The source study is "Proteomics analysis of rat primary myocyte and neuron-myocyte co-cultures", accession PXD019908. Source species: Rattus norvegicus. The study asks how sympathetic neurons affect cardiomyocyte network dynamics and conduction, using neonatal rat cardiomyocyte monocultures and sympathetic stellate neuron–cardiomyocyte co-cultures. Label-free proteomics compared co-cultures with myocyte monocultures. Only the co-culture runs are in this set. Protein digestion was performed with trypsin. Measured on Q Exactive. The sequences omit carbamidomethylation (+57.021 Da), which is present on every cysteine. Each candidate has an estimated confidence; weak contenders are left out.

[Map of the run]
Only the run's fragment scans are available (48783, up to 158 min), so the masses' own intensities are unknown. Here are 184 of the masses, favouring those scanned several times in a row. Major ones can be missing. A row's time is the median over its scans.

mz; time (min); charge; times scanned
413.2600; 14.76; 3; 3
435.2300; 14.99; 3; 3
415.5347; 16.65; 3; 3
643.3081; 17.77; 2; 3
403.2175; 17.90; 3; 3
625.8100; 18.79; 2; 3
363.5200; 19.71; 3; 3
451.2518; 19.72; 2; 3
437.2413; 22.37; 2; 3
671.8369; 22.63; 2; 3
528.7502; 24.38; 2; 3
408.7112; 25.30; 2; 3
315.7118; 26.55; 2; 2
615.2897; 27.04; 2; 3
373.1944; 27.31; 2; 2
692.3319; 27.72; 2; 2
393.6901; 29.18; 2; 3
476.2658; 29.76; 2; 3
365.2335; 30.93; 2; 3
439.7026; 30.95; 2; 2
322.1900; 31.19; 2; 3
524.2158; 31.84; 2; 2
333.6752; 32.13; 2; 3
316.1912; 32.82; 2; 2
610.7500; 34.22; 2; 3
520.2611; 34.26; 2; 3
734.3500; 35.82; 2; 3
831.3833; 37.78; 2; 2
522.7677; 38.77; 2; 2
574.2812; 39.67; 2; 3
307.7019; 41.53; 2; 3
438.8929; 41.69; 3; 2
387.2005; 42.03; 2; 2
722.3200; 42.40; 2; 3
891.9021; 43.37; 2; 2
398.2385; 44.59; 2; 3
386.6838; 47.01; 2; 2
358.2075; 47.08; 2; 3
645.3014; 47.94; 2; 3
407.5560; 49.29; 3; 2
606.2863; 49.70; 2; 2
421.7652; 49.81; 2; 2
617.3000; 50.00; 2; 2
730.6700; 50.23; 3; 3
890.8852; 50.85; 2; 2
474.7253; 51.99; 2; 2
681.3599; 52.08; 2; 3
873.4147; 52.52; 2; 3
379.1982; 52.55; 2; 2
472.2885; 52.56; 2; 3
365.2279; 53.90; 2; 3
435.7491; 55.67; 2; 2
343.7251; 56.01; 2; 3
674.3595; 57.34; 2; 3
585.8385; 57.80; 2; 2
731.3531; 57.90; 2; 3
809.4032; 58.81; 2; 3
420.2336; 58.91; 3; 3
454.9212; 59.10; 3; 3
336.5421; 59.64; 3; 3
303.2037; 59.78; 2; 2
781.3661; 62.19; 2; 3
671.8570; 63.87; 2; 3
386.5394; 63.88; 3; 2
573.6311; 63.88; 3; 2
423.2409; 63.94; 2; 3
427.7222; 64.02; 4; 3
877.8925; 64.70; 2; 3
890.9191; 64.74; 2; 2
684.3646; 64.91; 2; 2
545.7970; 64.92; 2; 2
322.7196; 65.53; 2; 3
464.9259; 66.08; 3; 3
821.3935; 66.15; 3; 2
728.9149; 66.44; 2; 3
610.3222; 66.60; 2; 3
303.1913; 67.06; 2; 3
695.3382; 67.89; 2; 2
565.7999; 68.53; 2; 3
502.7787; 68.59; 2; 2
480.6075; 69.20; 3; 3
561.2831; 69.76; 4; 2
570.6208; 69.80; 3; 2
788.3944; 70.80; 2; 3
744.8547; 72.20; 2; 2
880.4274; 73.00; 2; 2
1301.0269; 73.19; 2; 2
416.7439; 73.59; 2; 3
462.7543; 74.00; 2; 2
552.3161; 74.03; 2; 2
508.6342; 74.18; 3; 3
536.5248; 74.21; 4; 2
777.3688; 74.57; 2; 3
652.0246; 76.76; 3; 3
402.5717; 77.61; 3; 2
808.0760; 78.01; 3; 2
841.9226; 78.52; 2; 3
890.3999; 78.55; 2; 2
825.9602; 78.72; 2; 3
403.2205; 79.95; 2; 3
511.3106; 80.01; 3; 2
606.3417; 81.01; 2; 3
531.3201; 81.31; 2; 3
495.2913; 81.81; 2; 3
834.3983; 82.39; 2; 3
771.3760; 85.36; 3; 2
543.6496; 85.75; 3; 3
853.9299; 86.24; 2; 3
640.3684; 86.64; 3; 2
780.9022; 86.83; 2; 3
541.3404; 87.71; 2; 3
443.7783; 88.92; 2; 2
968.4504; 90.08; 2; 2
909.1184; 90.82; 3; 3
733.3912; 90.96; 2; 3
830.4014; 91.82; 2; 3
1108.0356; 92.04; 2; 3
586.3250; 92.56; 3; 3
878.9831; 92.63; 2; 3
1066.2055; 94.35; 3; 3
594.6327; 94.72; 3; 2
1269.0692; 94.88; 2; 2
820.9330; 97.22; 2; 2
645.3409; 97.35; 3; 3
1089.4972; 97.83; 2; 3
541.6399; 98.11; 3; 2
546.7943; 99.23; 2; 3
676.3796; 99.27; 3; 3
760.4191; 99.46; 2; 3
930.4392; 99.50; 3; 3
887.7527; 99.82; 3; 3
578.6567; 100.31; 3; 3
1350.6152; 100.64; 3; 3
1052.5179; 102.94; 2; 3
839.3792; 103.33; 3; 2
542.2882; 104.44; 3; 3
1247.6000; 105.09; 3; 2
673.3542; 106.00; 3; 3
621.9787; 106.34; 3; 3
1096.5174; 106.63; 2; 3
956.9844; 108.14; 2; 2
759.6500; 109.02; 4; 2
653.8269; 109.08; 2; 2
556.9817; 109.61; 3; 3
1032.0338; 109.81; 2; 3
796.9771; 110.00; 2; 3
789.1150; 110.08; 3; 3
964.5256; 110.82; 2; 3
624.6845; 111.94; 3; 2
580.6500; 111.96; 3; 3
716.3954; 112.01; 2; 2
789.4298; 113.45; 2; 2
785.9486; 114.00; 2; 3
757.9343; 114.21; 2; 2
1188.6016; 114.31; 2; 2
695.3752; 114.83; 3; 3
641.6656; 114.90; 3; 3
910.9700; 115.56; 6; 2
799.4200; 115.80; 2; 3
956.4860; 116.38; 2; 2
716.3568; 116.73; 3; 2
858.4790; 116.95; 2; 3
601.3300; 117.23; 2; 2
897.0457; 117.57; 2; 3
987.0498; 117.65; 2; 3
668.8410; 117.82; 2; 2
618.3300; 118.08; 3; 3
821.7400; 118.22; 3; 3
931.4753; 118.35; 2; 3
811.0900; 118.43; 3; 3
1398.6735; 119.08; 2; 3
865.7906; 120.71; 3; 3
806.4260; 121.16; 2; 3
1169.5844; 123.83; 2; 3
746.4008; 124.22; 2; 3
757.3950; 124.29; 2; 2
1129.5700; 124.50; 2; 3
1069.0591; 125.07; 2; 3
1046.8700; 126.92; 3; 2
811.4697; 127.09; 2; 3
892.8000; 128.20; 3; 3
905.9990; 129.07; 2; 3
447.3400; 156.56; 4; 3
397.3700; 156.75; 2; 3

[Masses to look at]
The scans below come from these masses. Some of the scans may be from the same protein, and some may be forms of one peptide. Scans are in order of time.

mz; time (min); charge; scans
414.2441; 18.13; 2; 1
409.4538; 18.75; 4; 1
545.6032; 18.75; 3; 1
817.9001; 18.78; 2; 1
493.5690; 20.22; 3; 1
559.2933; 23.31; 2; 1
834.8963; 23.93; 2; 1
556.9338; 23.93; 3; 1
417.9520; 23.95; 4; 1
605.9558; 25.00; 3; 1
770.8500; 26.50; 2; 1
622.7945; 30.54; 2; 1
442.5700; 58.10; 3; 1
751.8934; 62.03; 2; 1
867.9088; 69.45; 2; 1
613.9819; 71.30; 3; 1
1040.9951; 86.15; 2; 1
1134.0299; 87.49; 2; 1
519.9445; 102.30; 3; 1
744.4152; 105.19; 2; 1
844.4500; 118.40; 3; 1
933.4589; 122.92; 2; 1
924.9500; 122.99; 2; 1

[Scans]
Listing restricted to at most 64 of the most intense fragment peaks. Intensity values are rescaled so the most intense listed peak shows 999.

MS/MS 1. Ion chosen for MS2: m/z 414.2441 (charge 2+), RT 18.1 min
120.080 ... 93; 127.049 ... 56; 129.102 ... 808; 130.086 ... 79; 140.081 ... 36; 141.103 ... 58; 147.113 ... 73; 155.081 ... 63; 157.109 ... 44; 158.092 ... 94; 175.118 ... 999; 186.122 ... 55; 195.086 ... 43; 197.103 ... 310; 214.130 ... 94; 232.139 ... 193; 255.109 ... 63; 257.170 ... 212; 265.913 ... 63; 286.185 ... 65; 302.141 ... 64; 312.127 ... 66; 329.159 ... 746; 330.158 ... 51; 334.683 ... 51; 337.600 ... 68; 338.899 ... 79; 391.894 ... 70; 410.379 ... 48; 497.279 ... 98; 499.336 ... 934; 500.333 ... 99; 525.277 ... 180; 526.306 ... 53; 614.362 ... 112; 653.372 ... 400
Annotated peaks: 157.109 -> y1-18; 158.092 -> y1-17; 175.118 -> y1; 197.103 -> b2-17; 214.130 -> b2; 286.185 -> y2-17; 312.127 -> b3-17; 329.159 -> b3; 499.336 -> y4; 525.277 -> b5; 614.362 -> y5; 653.372 -> b6
Suggested sequence: GRDPVKR (0.98)

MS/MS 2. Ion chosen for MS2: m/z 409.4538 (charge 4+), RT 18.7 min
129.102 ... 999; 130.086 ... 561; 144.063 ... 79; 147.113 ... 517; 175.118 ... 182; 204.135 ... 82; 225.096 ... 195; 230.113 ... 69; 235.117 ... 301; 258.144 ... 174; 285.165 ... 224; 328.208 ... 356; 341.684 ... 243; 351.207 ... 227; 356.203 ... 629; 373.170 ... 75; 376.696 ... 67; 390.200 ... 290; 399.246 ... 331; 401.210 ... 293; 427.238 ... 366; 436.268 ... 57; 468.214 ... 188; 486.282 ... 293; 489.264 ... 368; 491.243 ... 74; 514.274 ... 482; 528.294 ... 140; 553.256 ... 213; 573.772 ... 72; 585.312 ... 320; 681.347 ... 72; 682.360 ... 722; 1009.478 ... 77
Annotated peaks: 129.102 -> y1-18; 130.086 -> y1-17; 147.113 -> y1; 225.096 -> internal-SH; 230.113 -> internal-TQ; 258.144 -> y2-18; 285.165 -> b3; 328.208 -> a4; 356.203 -> b4; 373.170 -> y3-17; 376.696 -> b8^2; 390.200 -> y3; 399.246 -> a5; 427.238 -> b5; 489.264 -> y4; 514.274 -> b6; 573.772 -> b11^2; 1009.478 -> b10
Suggested sequence: RGAAASHTQEHVNEK (0.99)

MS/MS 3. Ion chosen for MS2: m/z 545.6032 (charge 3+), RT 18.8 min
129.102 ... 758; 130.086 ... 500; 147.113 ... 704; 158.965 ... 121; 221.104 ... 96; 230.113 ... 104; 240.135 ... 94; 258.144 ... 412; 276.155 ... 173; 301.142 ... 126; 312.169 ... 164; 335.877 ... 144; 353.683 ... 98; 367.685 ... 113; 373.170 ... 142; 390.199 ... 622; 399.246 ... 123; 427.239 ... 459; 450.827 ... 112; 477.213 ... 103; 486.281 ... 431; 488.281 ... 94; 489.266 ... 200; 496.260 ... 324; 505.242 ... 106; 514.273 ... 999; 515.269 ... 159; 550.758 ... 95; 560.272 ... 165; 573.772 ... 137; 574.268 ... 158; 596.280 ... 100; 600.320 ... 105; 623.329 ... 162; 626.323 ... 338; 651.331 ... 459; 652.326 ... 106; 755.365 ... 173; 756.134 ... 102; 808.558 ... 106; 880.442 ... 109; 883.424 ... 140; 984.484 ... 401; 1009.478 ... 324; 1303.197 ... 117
Same neutral mass as scan 2, in a different charge state and at about the same time. Shared peaks include scan 2's b5, b6, b10, b11^2, y1, y3 and y4.
Annotated peaks: 129.102 -> y1-18; 130.086 -> y1-17; 147.113 -> y1; 230.113 -> internal-TQ; 258.144 -> y2-18; 276.155 -> y2; 367.685 -> b8-18^2; 373.170 -> y3-17; 390.199 -> y3; 399.246 -> a5; 427.239 -> b5; 489.266 -> y4; 496.260 -> b6-18; 505.242 -> b10^2; 514.273 -> b6; 573.772 -> b11^2; 596.280 -> y10-17^2; 626.323 -> y5; 651.331 -> b7; 755.365 -> y6; 880.442 -> b9; 883.424 -> y7; 984.484 -> y8; 1009.478 -> b10
Suggested sequence: RGAAASHTQEHVNEK (0.99)

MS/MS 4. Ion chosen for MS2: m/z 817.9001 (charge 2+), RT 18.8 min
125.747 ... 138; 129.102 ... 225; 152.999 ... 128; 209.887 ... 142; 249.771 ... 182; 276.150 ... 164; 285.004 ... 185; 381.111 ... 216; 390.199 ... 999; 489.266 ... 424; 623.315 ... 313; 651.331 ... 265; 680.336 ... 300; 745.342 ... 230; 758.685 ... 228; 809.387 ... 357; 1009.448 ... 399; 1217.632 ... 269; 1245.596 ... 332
Same neutral mass as scan 3, at another charge and at about the same time. Recurring here: scan 3's b7, y2, y3 and y4.
Annotated peaks: 129.102 -> y1-18; 276.150 -> y2; 390.199 -> y3; 489.266 -> y4; 623.315 -> b12^2; 651.331 -> b7; 680.336 -> b13^2; 809.387 -> p-17^2; 1245.596 -> b12
Suggested sequence: RGAAASHTQEHVNEK (0.90)

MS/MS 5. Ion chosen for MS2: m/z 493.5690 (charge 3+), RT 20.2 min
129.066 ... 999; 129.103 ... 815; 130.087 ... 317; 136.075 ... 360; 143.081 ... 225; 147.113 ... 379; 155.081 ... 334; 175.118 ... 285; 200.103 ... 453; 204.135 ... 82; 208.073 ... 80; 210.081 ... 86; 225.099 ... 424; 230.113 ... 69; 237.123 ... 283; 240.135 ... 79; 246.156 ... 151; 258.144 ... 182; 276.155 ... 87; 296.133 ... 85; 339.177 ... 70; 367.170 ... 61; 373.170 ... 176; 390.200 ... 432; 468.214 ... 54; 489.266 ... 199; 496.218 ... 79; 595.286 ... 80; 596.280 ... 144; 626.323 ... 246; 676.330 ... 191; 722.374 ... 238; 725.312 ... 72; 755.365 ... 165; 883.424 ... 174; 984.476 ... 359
Against scan 4, this peptide measures about 156.10 Da lighter. The peaks in common include that scan's y2, y3 and y4.
Annotated peaks: 129.066 -> b2; 129.103 -> y1-18; 130.087 -> y1-17; 143.081 -> internal-AA; 147.113 -> y1; 200.103 -> b3; 225.099 -> internal-SH; 230.113 -> internal-TQ; 258.144 -> y2-18; 276.155 -> y2; 296.133 -> internal-ASH; 367.170 -> internal-HTQ; 373.170 -> y3-17; 390.200 -> y3; 489.266 -> y4; 496.218 -> internal-HTQE; 596.280 -> b7; 626.323 -> y5; 755.365 -> y6; 883.424 -> y7; 984.476 -> y8
Suggested sequence: GAAASHTQEHVNEK (0.99)

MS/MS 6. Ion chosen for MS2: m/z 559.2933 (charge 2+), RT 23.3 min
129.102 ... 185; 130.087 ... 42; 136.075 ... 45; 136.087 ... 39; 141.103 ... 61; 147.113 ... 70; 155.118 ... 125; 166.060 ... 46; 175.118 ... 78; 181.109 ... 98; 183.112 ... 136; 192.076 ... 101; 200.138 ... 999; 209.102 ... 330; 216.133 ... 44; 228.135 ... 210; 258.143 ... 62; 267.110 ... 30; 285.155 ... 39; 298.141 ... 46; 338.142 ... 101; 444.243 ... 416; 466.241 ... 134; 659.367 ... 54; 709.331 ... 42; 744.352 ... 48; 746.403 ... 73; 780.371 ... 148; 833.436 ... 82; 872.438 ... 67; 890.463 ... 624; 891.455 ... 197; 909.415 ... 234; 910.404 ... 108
Annotated peaks: 129.102 -> y1-18; 130.087 -> y1-17; 147.113 -> y1; 200.138 -> a2; 216.133 -> internal-SK; 228.135 -> b2; 258.143 -> y2-18; 285.155 -> b3; 298.141 -> internal-PAE; 444.243 -> y4; 659.367 -> y6; 746.403 -> y7; 833.436 -> y8; 872.438 -> y9-18; 890.463 -> y9
Suggested sequence: NIGSSSKPAEK (0.99)

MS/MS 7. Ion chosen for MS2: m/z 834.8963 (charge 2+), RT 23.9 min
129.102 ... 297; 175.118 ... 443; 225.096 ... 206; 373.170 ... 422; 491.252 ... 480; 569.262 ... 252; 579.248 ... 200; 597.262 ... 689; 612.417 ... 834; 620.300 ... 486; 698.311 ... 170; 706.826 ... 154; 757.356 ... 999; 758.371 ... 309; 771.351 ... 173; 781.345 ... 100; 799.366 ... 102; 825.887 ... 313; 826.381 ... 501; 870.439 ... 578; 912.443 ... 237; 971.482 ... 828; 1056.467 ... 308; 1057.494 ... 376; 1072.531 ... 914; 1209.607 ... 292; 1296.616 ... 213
Annotated peaks: 175.118 -> y1; 225.096 -> internal-SH; 373.170 -> b3; 491.252 -> y4; 569.262 -> a5; 579.248 -> b5-18; 597.262 -> b5; 620.300 -> y5; 698.311 -> b6; 757.356 -> y6; 781.345 -> b7-18; 799.366 -> b7; 825.887 -> p-18^2; 826.381 -> p-17^2; 870.439 -> y7; 912.443 -> b8; 971.482 -> y8; 1072.531 -> y9; 1209.607 -> y10; 1296.616 -> y11
Suggested sequence: KEDSHTTLHETTNR (0.99)

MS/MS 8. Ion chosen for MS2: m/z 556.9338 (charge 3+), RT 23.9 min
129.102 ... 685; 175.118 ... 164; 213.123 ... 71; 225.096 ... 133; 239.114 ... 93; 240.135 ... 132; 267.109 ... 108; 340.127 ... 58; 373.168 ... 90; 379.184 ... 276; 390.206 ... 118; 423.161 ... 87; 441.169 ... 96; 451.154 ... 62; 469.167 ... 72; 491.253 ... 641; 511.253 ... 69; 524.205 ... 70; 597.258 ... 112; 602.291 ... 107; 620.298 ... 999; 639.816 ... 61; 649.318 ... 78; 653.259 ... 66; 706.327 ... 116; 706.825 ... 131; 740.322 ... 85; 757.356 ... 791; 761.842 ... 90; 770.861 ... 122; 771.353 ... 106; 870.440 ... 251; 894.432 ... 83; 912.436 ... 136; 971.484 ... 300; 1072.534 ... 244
Same neutral mass as scan 7, at another charge and at about the same time. The peaks in common include that scan's b8, y1, y4, y5, y6, y7, y8 and y9.
Annotated peaks: 175.118 -> y1; 225.096 -> internal-SH; 239.114 -> internal-HT; 240.135 -> b2-18; 267.109 -> internal-HE; 373.168 -> b3; 379.184 -> y6^2; 390.206 -> y3; 441.169 -> internal-DSHT; 469.167 -> internal-EDSH; 491.253 -> y4; 597.258 -> b5; 602.291 -> y5-18; 620.298 -> y5; 639.816 -> y11-18^2; 706.327 -> y12^2; 706.825 -> y12^2+i; 740.322 -> y6-17; 757.356 -> y6; 761.842 -> y13-18^2; 770.861 -> y13^2; 870.440 -> y7; 894.432 -> b8-18; 912.436 -> b8; 971.484 -> y8; 1072.534 -> y9
Suggested sequence: KEDSHTTLHETTNR (0.99)

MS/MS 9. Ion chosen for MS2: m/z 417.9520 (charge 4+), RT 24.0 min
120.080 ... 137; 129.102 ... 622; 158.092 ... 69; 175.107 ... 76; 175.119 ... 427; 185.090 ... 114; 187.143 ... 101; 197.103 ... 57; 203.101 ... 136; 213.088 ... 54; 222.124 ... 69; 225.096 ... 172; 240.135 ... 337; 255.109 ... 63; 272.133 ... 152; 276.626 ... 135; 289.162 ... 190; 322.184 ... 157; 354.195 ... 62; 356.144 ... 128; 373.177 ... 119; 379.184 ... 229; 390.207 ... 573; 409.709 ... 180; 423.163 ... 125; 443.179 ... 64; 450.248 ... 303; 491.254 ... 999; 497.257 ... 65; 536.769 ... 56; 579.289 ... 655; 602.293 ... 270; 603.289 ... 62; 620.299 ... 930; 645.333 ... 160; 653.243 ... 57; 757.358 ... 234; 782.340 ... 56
Same neutral mass as scan 8, in a different charge state and at about the same time. Shared peaks include scan 8's b3, y1, y3, y4, y5, y6 and y6^2.
Annotated peaks: 158.092 -> y1-17; 175.107 -> internal-TT-28; 175.119 -> y1; 185.090 -> internal-TT-18; 197.103 -> internal-SH-28; 203.101 -> internal-TT; 225.096 -> internal-SH; 240.135 -> b2-18; 272.133 -> y2-17; 289.162 -> y2; 356.144 -> b3-17; 373.177 -> b3; 379.184 -> y6^2; 390.207 -> y3; 443.179 -> b4-17; 491.254 -> y4; 536.769 -> y9^2; 602.293 -> y5-18; 620.299 -> y5; 757.358 -> y6; 782.340 -> b7-17
Suggested sequence: KEDSHTTLHETTNR (0.99)

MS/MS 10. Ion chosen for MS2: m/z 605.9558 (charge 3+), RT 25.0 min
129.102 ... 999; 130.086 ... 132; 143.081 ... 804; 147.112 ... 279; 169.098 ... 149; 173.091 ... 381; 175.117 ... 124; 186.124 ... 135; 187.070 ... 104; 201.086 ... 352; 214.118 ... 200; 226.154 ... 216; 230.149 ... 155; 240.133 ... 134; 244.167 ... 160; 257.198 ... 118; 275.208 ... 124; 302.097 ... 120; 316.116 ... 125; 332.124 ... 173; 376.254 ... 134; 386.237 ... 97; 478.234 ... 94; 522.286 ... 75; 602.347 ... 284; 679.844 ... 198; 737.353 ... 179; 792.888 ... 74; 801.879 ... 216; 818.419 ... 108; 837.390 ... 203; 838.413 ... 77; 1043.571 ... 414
Annotated peaks: 129.102 -> y1-18; 130.086 -> y1-17; 143.081 -> b2; 147.112 -> y1; 173.091 -> internal-AE-28; 186.124 -> a3; 187.070 -> internal-GE; 201.086 -> internal-AE; 214.118 -> b3; 226.154 -> internal-PK; 230.149 -> internal-TK; 257.198 -> y2-18; 275.208 -> y2; 302.097 -> internal-EDG; 376.254 -> y3; 522.286 -> y9^2; 602.347 -> y5; 679.844 -> y12^2; 737.353 -> y13^2; 801.879 -> y14^2; 818.419 -> y7; 837.390 -> y15^2; 1043.571 -> y9
Suggested sequence: AAAEDGEEPKSEPETKK (0.99)

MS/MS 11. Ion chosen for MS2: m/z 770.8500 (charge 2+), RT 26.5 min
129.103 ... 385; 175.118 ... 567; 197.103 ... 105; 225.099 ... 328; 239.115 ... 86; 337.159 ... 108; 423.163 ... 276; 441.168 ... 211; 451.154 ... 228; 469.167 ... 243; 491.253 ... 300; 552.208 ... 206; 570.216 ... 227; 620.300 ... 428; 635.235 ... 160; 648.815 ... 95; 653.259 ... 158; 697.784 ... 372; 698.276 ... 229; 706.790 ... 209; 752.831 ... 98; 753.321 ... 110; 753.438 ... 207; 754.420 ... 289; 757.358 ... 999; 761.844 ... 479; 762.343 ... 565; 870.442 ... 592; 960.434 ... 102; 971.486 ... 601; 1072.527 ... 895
Against scan 7, the neutral mass is about 128.09 Da lighter. Recurring here: that scan's y1, y4, y5, y6, y7, y8 and y9. Shifted by that mass: scan 7's b5 to 469.167 (b4 here), b6 to 570.216 (b5 here).
Annotated peaks: 175.118 -> y1; 197.103 -> internal-SH-28; 225.099 -> internal-SH; 239.115 -> internal-HT; 441.168 -> a4; 451.154 -> b4-18; 469.167 -> b4; 491.253 -> y4; 552.208 -> b5-18; 570.216 -> b5; 620.300 -> y5; 648.815 -> y11^2; 653.259 -> b6-18; 757.358 -> y6; 761.844 -> p-18^2; 762.343 -> p-17^2; 870.442 -> y7; 971.486 -> y8; 1072.527 -> y9
Suggested sequence: EDSHTTLHETTNR (0.99)

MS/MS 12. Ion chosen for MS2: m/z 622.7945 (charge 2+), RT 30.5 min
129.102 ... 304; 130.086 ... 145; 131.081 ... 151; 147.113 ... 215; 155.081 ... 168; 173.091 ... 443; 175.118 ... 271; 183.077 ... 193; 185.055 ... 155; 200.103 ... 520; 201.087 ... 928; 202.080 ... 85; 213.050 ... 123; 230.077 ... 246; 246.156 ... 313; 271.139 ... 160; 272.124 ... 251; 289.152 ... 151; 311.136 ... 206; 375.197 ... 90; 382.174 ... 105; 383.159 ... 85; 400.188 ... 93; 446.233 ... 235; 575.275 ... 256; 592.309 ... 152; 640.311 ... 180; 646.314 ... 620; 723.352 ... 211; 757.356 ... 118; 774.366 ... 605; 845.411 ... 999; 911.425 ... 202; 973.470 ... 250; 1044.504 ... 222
Annotated peaks: 173.091 -> a2; 175.118 -> y1; 183.077 -> b2-18; 200.103 -> internal-AQ; 201.087 -> b2; 246.156 -> y2; 271.139 -> internal-AQA; 272.124 -> b3; 375.197 -> y3; 382.174 -> b4-18; 383.159 -> b4-17; 400.188 -> b4; 446.233 -> y4; 575.275 -> y5; 646.314 -> y6; 757.356 -> y7-17; 774.366 -> y7; 845.411 -> y8; 973.470 -> y9; 1044.504 -> y10
Suggested sequence: AEAQAQAEAEAR (0.99)

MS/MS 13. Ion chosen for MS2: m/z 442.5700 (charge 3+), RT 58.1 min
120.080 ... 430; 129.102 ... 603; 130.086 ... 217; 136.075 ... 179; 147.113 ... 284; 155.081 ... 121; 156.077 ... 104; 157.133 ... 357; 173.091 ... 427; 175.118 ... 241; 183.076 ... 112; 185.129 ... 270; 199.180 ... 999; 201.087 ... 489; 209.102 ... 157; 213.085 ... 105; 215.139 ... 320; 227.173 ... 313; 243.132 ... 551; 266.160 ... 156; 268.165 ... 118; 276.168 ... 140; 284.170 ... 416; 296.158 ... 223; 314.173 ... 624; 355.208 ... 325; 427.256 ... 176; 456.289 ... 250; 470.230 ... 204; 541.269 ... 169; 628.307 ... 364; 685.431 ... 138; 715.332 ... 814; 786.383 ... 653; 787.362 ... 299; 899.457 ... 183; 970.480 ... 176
Annotated peaks: 129.102 -> y1-18; 130.086 -> y1-17; 147.113 -> y1; 157.133 -> internal-AL-28; 173.091 -> internal-EA-28; 183.076 -> internal-EA-18; 185.129 -> internal-AL; 199.180 -> a2; 201.087 -> internal-EA; 209.102 -> internal-AH; 215.139 -> internal-LE-28; 227.173 -> b2; 243.132 -> internal-LE; 266.160 -> y2-18; 284.170 -> y2; 296.158 -> internal-LEA-18; 314.173 -> internal-LEA; 355.208 -> y3; 427.256 -> b4; 470.230 -> y4; 541.269 -> y5; 628.307 -> y6; 715.332 -> y7; 786.383 -> y8; 899.457 -> y9; 970.480 -> y10
Suggested sequence: ILEALASSADAHK (0.90)

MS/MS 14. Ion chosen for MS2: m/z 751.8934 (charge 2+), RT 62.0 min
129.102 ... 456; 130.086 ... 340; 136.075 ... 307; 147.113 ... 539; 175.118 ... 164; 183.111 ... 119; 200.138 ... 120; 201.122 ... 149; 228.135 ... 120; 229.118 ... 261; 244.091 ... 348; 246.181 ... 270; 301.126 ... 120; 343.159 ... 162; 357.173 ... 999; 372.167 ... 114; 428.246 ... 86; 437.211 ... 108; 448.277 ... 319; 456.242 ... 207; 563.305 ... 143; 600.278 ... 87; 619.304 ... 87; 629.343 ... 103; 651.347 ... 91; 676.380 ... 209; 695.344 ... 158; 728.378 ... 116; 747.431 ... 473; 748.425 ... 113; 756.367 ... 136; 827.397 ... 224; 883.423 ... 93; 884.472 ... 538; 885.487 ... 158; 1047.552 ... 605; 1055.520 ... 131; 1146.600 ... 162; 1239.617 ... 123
Annotated peaks: 129.102 -> y1-18; 130.086 -> y1-17; 136.075 -> Imm-Y; 147.113 -> y1; 200.138 -> internal-QV-28; 201.122 -> a2; 228.135 -> internal-QV; 229.118 -> b2; 244.091 -> internal-DQ; 246.181 -> y2; 343.159 -> internal-DQV; 357.173 -> b3; 372.167 -> internal-YHA; 437.211 -> internal-HALD; 448.277 -> y4; 456.242 -> b4; 563.305 -> y5; 619.304 -> b5; 676.380 -> y6; 695.344 -> y12^2; 747.431 -> y7; 756.367 -> b6; 827.397 -> b7; 884.472 -> y8; 1047.552 -> y9; 1055.520 -> b9; 1146.600 -> y10; 1239.617 -> b11-18
Suggested sequence: IDQVYHALDTTVK (0.99)

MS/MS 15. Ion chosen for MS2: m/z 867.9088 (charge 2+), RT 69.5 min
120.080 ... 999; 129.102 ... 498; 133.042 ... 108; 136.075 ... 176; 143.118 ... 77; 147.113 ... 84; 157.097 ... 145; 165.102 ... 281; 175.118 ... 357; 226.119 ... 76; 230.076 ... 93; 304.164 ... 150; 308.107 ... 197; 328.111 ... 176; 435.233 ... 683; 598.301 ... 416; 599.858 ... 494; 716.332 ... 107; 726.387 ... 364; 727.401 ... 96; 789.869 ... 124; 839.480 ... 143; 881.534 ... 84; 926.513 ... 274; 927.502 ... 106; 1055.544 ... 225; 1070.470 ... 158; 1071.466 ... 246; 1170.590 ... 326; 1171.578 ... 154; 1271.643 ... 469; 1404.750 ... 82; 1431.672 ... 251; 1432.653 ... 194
Annotated peaks: 120.080 -> Imm-F; 129.102 -> a2; 133.042 -> Imm-C(cam); 136.075 -> Imm-Y; 157.097 -> b2; 175.118 -> y1; 304.164 -> b3; 308.107 -> internal-FC; 435.233 -> y3; 598.301 -> y4; 716.332 -> y11^2; 726.387 -> y5; 789.869 -> y12^2; 839.480 -> y6; 926.513 -> y7; 1055.544 -> y8; 1170.590 -> y9; 1271.643 -> y10; 1431.672 -> y11
Suggested sequence: GVFCTDESIKYPYR (0.99)

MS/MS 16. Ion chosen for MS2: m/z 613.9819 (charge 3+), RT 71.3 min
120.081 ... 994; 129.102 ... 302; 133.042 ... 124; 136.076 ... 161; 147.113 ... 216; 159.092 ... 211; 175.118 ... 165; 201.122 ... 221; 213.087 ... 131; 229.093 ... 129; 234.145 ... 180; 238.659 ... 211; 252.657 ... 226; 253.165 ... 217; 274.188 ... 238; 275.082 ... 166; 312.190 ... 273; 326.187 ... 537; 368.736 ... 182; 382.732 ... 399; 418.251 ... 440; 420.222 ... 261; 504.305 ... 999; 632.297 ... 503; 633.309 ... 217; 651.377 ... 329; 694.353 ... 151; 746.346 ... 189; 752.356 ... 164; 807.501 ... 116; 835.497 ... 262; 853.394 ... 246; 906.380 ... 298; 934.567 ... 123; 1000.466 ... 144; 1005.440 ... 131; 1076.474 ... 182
Annotated peaks: 120.081 -> Imm-F; 129.102 -> y1-18; 133.042 -> Imm-C(cam); 147.113 -> y1; 159.092 -> Imm-W; 175.118 -> b3-18^2; 213.087 -> internal-PD; 234.145 -> y2; 252.657 -> b4^2; 253.165 -> b2-17; 275.082 -> internal-CN; 326.187 -> b5^2; 382.732 -> b6^2; 418.251 -> b7^2; 420.222 -> y3; 504.305 -> b4; 632.297 -> y5; 651.377 -> b5; 746.346 -> y6; 807.501 -> a7; 835.497 -> b7; 906.380 -> y7; 934.567 -> b8; 1005.440 -> y8; 1076.474 -> y9
Suggested sequence: LRPHFLAVCNPDWSK (0.99)

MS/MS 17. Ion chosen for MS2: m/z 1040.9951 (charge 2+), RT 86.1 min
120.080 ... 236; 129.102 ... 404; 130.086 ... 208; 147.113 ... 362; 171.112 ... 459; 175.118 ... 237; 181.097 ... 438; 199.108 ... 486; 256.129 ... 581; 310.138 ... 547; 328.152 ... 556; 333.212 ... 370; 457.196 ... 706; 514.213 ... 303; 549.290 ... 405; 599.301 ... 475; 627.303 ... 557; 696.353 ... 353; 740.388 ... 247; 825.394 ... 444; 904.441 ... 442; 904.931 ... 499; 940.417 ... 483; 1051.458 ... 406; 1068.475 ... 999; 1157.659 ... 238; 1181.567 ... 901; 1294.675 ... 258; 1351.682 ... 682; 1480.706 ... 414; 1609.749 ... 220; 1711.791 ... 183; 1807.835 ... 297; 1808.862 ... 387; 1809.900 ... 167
Annotated peaks: 120.080 -> Imm-F; 129.102 -> y1-18; 130.086 -> y1-17; 147.113 -> y1; 171.112 -> internal-GL; 181.097 -> internal-PT-18; 199.108 -> internal-PT; 256.129 -> b3-18; 310.138 -> internal-PTE-18; 328.152 -> internal-PTE; 333.212 -> y3; 514.213 -> internal-PTEEG; 549.290 -> y5; 696.353 -> y6; 825.394 -> y7; 904.441 -> y16^2; 940.417 -> y8; 1051.458 -> y9-17; 1068.475 -> y9; 1181.567 -> y10; 1294.675 -> y11; 1351.682 -> y12; 1480.706 -> y13; 1609.749 -> y14; 1807.835 -> y16
Suggested sequence: SSVPTEEGLIQDEFSESVK (0.99)

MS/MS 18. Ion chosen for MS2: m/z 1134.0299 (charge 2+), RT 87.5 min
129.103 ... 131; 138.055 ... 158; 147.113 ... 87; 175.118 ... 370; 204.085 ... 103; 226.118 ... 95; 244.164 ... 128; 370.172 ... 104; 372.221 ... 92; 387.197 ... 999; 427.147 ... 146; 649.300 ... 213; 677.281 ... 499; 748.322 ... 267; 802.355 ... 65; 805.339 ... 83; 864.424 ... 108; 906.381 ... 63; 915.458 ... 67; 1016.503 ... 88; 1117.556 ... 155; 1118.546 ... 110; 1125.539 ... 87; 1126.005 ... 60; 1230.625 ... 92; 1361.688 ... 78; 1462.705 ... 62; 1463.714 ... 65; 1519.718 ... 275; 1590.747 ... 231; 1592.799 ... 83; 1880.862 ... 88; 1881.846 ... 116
Annotated peaks: 175.118 -> y1; 370.172 -> y3-17; 387.197 -> y3; 427.147 -> b4; 677.281 -> b6; 748.322 -> b7; 802.355 -> y7; 805.339 -> b8; 864.424 -> y16^2; 906.381 -> b9; 915.458 -> y8; 1016.503 -> y9; 1117.556 -> y10; 1125.539 -> p-17^2; 1230.625 -> y11; 1361.688 -> y12; 1462.705 -> y13; 1463.714 -> y13+i; 1519.718 -> y14; 1880.862 -> b18
Suggested sequence: [-17.0265]-QEEGLHAGTMLTTLTAQDPDR (0.99)

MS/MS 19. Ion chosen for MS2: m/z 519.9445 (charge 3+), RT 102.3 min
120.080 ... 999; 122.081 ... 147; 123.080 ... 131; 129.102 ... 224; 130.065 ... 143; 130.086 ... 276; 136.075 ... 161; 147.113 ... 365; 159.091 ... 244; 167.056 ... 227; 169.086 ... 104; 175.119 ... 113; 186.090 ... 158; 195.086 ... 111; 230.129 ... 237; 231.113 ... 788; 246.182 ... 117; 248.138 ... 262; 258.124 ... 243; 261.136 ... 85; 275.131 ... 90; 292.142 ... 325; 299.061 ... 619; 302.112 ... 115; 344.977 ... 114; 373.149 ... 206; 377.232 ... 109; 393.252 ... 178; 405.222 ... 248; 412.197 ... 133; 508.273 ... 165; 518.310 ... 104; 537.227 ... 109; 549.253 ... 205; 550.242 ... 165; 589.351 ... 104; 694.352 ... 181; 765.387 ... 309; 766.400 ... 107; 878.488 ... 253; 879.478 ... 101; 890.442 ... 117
Annotated peaks: 120.080 -> Imm-F; 129.102 -> y1-18; 130.086 -> y1-17; 147.113 -> y1; 159.091 -> Imm-W; 195.086 -> internal-GH; 246.182 -> y2; 248.138 -> a2; 258.124 -> b2-18; 275.131 -> b5-18^2; 292.142 -> internal-PGH; 302.112 -> internal-WD; 373.149 -> internal-AWD; 393.252 -> y3; 405.222 -> internal-PGHL; 412.197 -> b4-18; 508.273 -> y4; 518.310 -> internal-PGHLL; 549.253 -> b5-18; 550.242 -> b5-17; 694.352 -> y5; 765.387 -> y6; 878.488 -> y7
Suggested sequence: QFPGHLLAWDFVK (0.99)

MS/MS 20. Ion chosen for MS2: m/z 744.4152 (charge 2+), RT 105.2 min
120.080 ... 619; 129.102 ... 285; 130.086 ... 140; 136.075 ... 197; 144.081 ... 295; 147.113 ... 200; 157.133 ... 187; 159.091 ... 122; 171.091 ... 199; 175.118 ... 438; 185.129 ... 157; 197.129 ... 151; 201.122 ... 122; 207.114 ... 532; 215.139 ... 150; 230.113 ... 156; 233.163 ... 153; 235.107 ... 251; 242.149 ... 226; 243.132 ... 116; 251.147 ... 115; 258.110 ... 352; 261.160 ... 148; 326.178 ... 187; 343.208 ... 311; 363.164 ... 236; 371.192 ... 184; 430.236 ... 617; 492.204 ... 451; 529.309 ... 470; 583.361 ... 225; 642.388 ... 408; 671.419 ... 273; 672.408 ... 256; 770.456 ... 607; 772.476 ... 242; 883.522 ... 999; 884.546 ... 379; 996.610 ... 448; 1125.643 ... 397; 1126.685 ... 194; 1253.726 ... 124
Annotated peaks: 120.080 -> Imm-F; 175.118 -> y1; 207.114 -> a2; 215.139 -> internal-EI-28; 235.107 -> b2; 242.149 -> internal-LQ; 243.132 -> internal-EI; 326.178 -> y3-17; 343.208 -> y3; 363.164 -> b3; 371.192 -> internal-QEI; 430.236 -> y4; 492.204 -> b4; 529.309 -> y5; 642.388 -> y6; 770.456 -> y7; 883.522 -> y8; 996.610 -> y9; 1125.643 -> y10; 1253.726 -> y11
Suggested sequence: SFQEILQIVSPAR (0.99)

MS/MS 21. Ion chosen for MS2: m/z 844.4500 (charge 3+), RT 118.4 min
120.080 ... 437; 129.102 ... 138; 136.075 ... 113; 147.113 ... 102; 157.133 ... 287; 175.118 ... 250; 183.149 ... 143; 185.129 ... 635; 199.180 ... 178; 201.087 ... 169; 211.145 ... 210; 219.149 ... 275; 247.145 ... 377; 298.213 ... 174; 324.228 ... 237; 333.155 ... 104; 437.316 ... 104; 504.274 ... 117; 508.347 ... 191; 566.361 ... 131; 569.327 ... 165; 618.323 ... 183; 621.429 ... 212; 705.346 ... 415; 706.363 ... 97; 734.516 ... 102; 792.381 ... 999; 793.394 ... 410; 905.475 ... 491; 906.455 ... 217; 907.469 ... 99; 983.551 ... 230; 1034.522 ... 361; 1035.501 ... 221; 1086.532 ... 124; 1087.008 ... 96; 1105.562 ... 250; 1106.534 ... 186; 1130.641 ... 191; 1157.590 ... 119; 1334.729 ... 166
Annotated peaks: no assignments
Suggested sequence: no confident match

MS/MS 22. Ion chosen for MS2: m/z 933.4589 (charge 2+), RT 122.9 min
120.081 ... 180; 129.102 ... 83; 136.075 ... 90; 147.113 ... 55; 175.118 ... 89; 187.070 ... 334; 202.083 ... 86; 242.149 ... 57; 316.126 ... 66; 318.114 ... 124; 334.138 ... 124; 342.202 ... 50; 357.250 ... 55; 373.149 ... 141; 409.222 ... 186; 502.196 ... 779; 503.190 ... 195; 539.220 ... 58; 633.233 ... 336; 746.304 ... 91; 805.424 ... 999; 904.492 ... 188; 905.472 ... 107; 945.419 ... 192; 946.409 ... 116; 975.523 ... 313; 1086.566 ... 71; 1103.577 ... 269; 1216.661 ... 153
Annotated peaks: 120.081 -> Imm-F; 175.118 -> y1; 187.070 -> internal-GE; 242.149 -> internal-LQ; 316.126 -> b3-17; 318.114 -> internal-GEM; 334.138 -> internal-FGE; 373.149 -> b4-17; 409.222 -> y3; 502.196 -> b5-17; 633.233 -> b6-17; 746.304 -> b7-17; 805.424 -> y7; 904.492 -> y8; 945.419 -> b9-17; 975.523 -> y9; 1086.566 -> y10-17; 1103.577 -> y10; 1216.661 -> y11
Suggested sequence: QGFGEMLQAVPLADSFR (0.90)

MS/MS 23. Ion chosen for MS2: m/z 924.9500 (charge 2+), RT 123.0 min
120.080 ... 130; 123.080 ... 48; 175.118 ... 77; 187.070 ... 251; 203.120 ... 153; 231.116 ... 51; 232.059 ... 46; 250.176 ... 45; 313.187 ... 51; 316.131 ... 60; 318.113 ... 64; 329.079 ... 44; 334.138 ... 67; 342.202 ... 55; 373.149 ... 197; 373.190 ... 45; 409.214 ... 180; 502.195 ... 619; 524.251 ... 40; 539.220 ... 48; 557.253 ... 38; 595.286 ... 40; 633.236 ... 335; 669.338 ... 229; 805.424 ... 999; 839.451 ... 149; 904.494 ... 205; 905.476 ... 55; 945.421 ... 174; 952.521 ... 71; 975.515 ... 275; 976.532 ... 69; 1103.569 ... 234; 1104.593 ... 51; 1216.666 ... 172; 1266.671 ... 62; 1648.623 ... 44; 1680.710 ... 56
Against scan 22, this peptide measures about 17.02 Da lighter. Recurring here: scan 22's y1, y3, y7, y8, y9, y10 and y11.
Annotated peaks: 120.080 -> Imm-F; 175.118 -> y1; 313.187 -> internal-LQA; 316.131 -> b3; 318.113 -> internal-GEM; 373.149 -> b4; 373.190 -> internal-MLQ; 409.214 -> y3; 502.195 -> b5; 524.251 -> y4; 595.286 -> y5; 633.236 -> b6; 805.424 -> y7; 904.494 -> y8; 945.421 -> b9; 975.515 -> y9; 1103.569 -> y10; 1216.666 -> y11
Suggested sequence: [-17.0265]-QGFGEMLQAVPLADSFR (0.99)

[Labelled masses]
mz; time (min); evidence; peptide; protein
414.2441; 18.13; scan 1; GRDPVKR; Eif4g1
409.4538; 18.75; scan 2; RGAAASHTQEHVNEK; Cast
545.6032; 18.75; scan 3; RGAAASHTQEHVNEK; Cast
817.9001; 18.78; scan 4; RGAAASHTQEHVNEK; Cast
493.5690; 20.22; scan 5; GAAASHTQEHVNEK; Cast
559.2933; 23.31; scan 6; NIGSSSKPAEK; Cast
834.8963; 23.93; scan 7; KEDSHTTLHETTNR; Plpp1
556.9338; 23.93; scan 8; KEDSHTTLHETTNR; Plpp1
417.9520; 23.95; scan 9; KEDSHTTLHETTNR; Plpp1
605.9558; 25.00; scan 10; AAAEDGEEPKSEPETKK; Apex1
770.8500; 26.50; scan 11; EDSHTTLHETTNR; Plpp1
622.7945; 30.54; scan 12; AEAQAQAEAEAR; Lmo7
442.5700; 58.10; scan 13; ILEALASSADAHK; Lnpep
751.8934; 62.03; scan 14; IDQVYHALDTTVK; Lnpep
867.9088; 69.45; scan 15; GVFCTDESIKYPYR; Plpp1
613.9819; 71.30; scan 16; LRPHFLAVCNPDWSK; Plpp1
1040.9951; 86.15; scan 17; SSVPTEEGLIQDEFSESVK; Lnpep
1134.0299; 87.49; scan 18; [-17.0265]-QEEGLHAGTMLTTLTAQDPDR; Cdh2
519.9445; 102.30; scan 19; QFPGHLLAWDFVK; Lnpep
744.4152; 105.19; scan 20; SFQEILQIVSPAR; Mon2
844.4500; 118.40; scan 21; unknown; -
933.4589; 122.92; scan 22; QGFGEMLQAVPLADSFR; Apex1
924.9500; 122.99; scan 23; [-17.0265]-QGFGEMLQAVPLADSFR; Apex1

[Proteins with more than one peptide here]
- Scans 2, 3, 4, 5 and 6: 3 peptides of Calpastatin (Cast, P27321). These scans cover residues 16-41 of its 713 residues.
- Scans 7, 8, 9, 11, 15 and 16: 4 peptides of Phospholipid phosphatase 1 (Plpp1, O08564). These scans cover residues 37-50, 126-140 and 260-273 of its 282 residues.
- Scans 10, 22 and 23: 2 peptides of DNA repair nuclease/redox regulator APEX1 (Apex1, P43138). These scans cover residues 8-24 and 237-253 of its 317 residues.
- Scans 13, 14, 17 and 19: 4 peptides of Leucyl-cystinyl aminopeptidase (Lnpep, P97629). These scans cover residues 335-353, 387-399, 893-905 and 934-946 of its 1025 residues.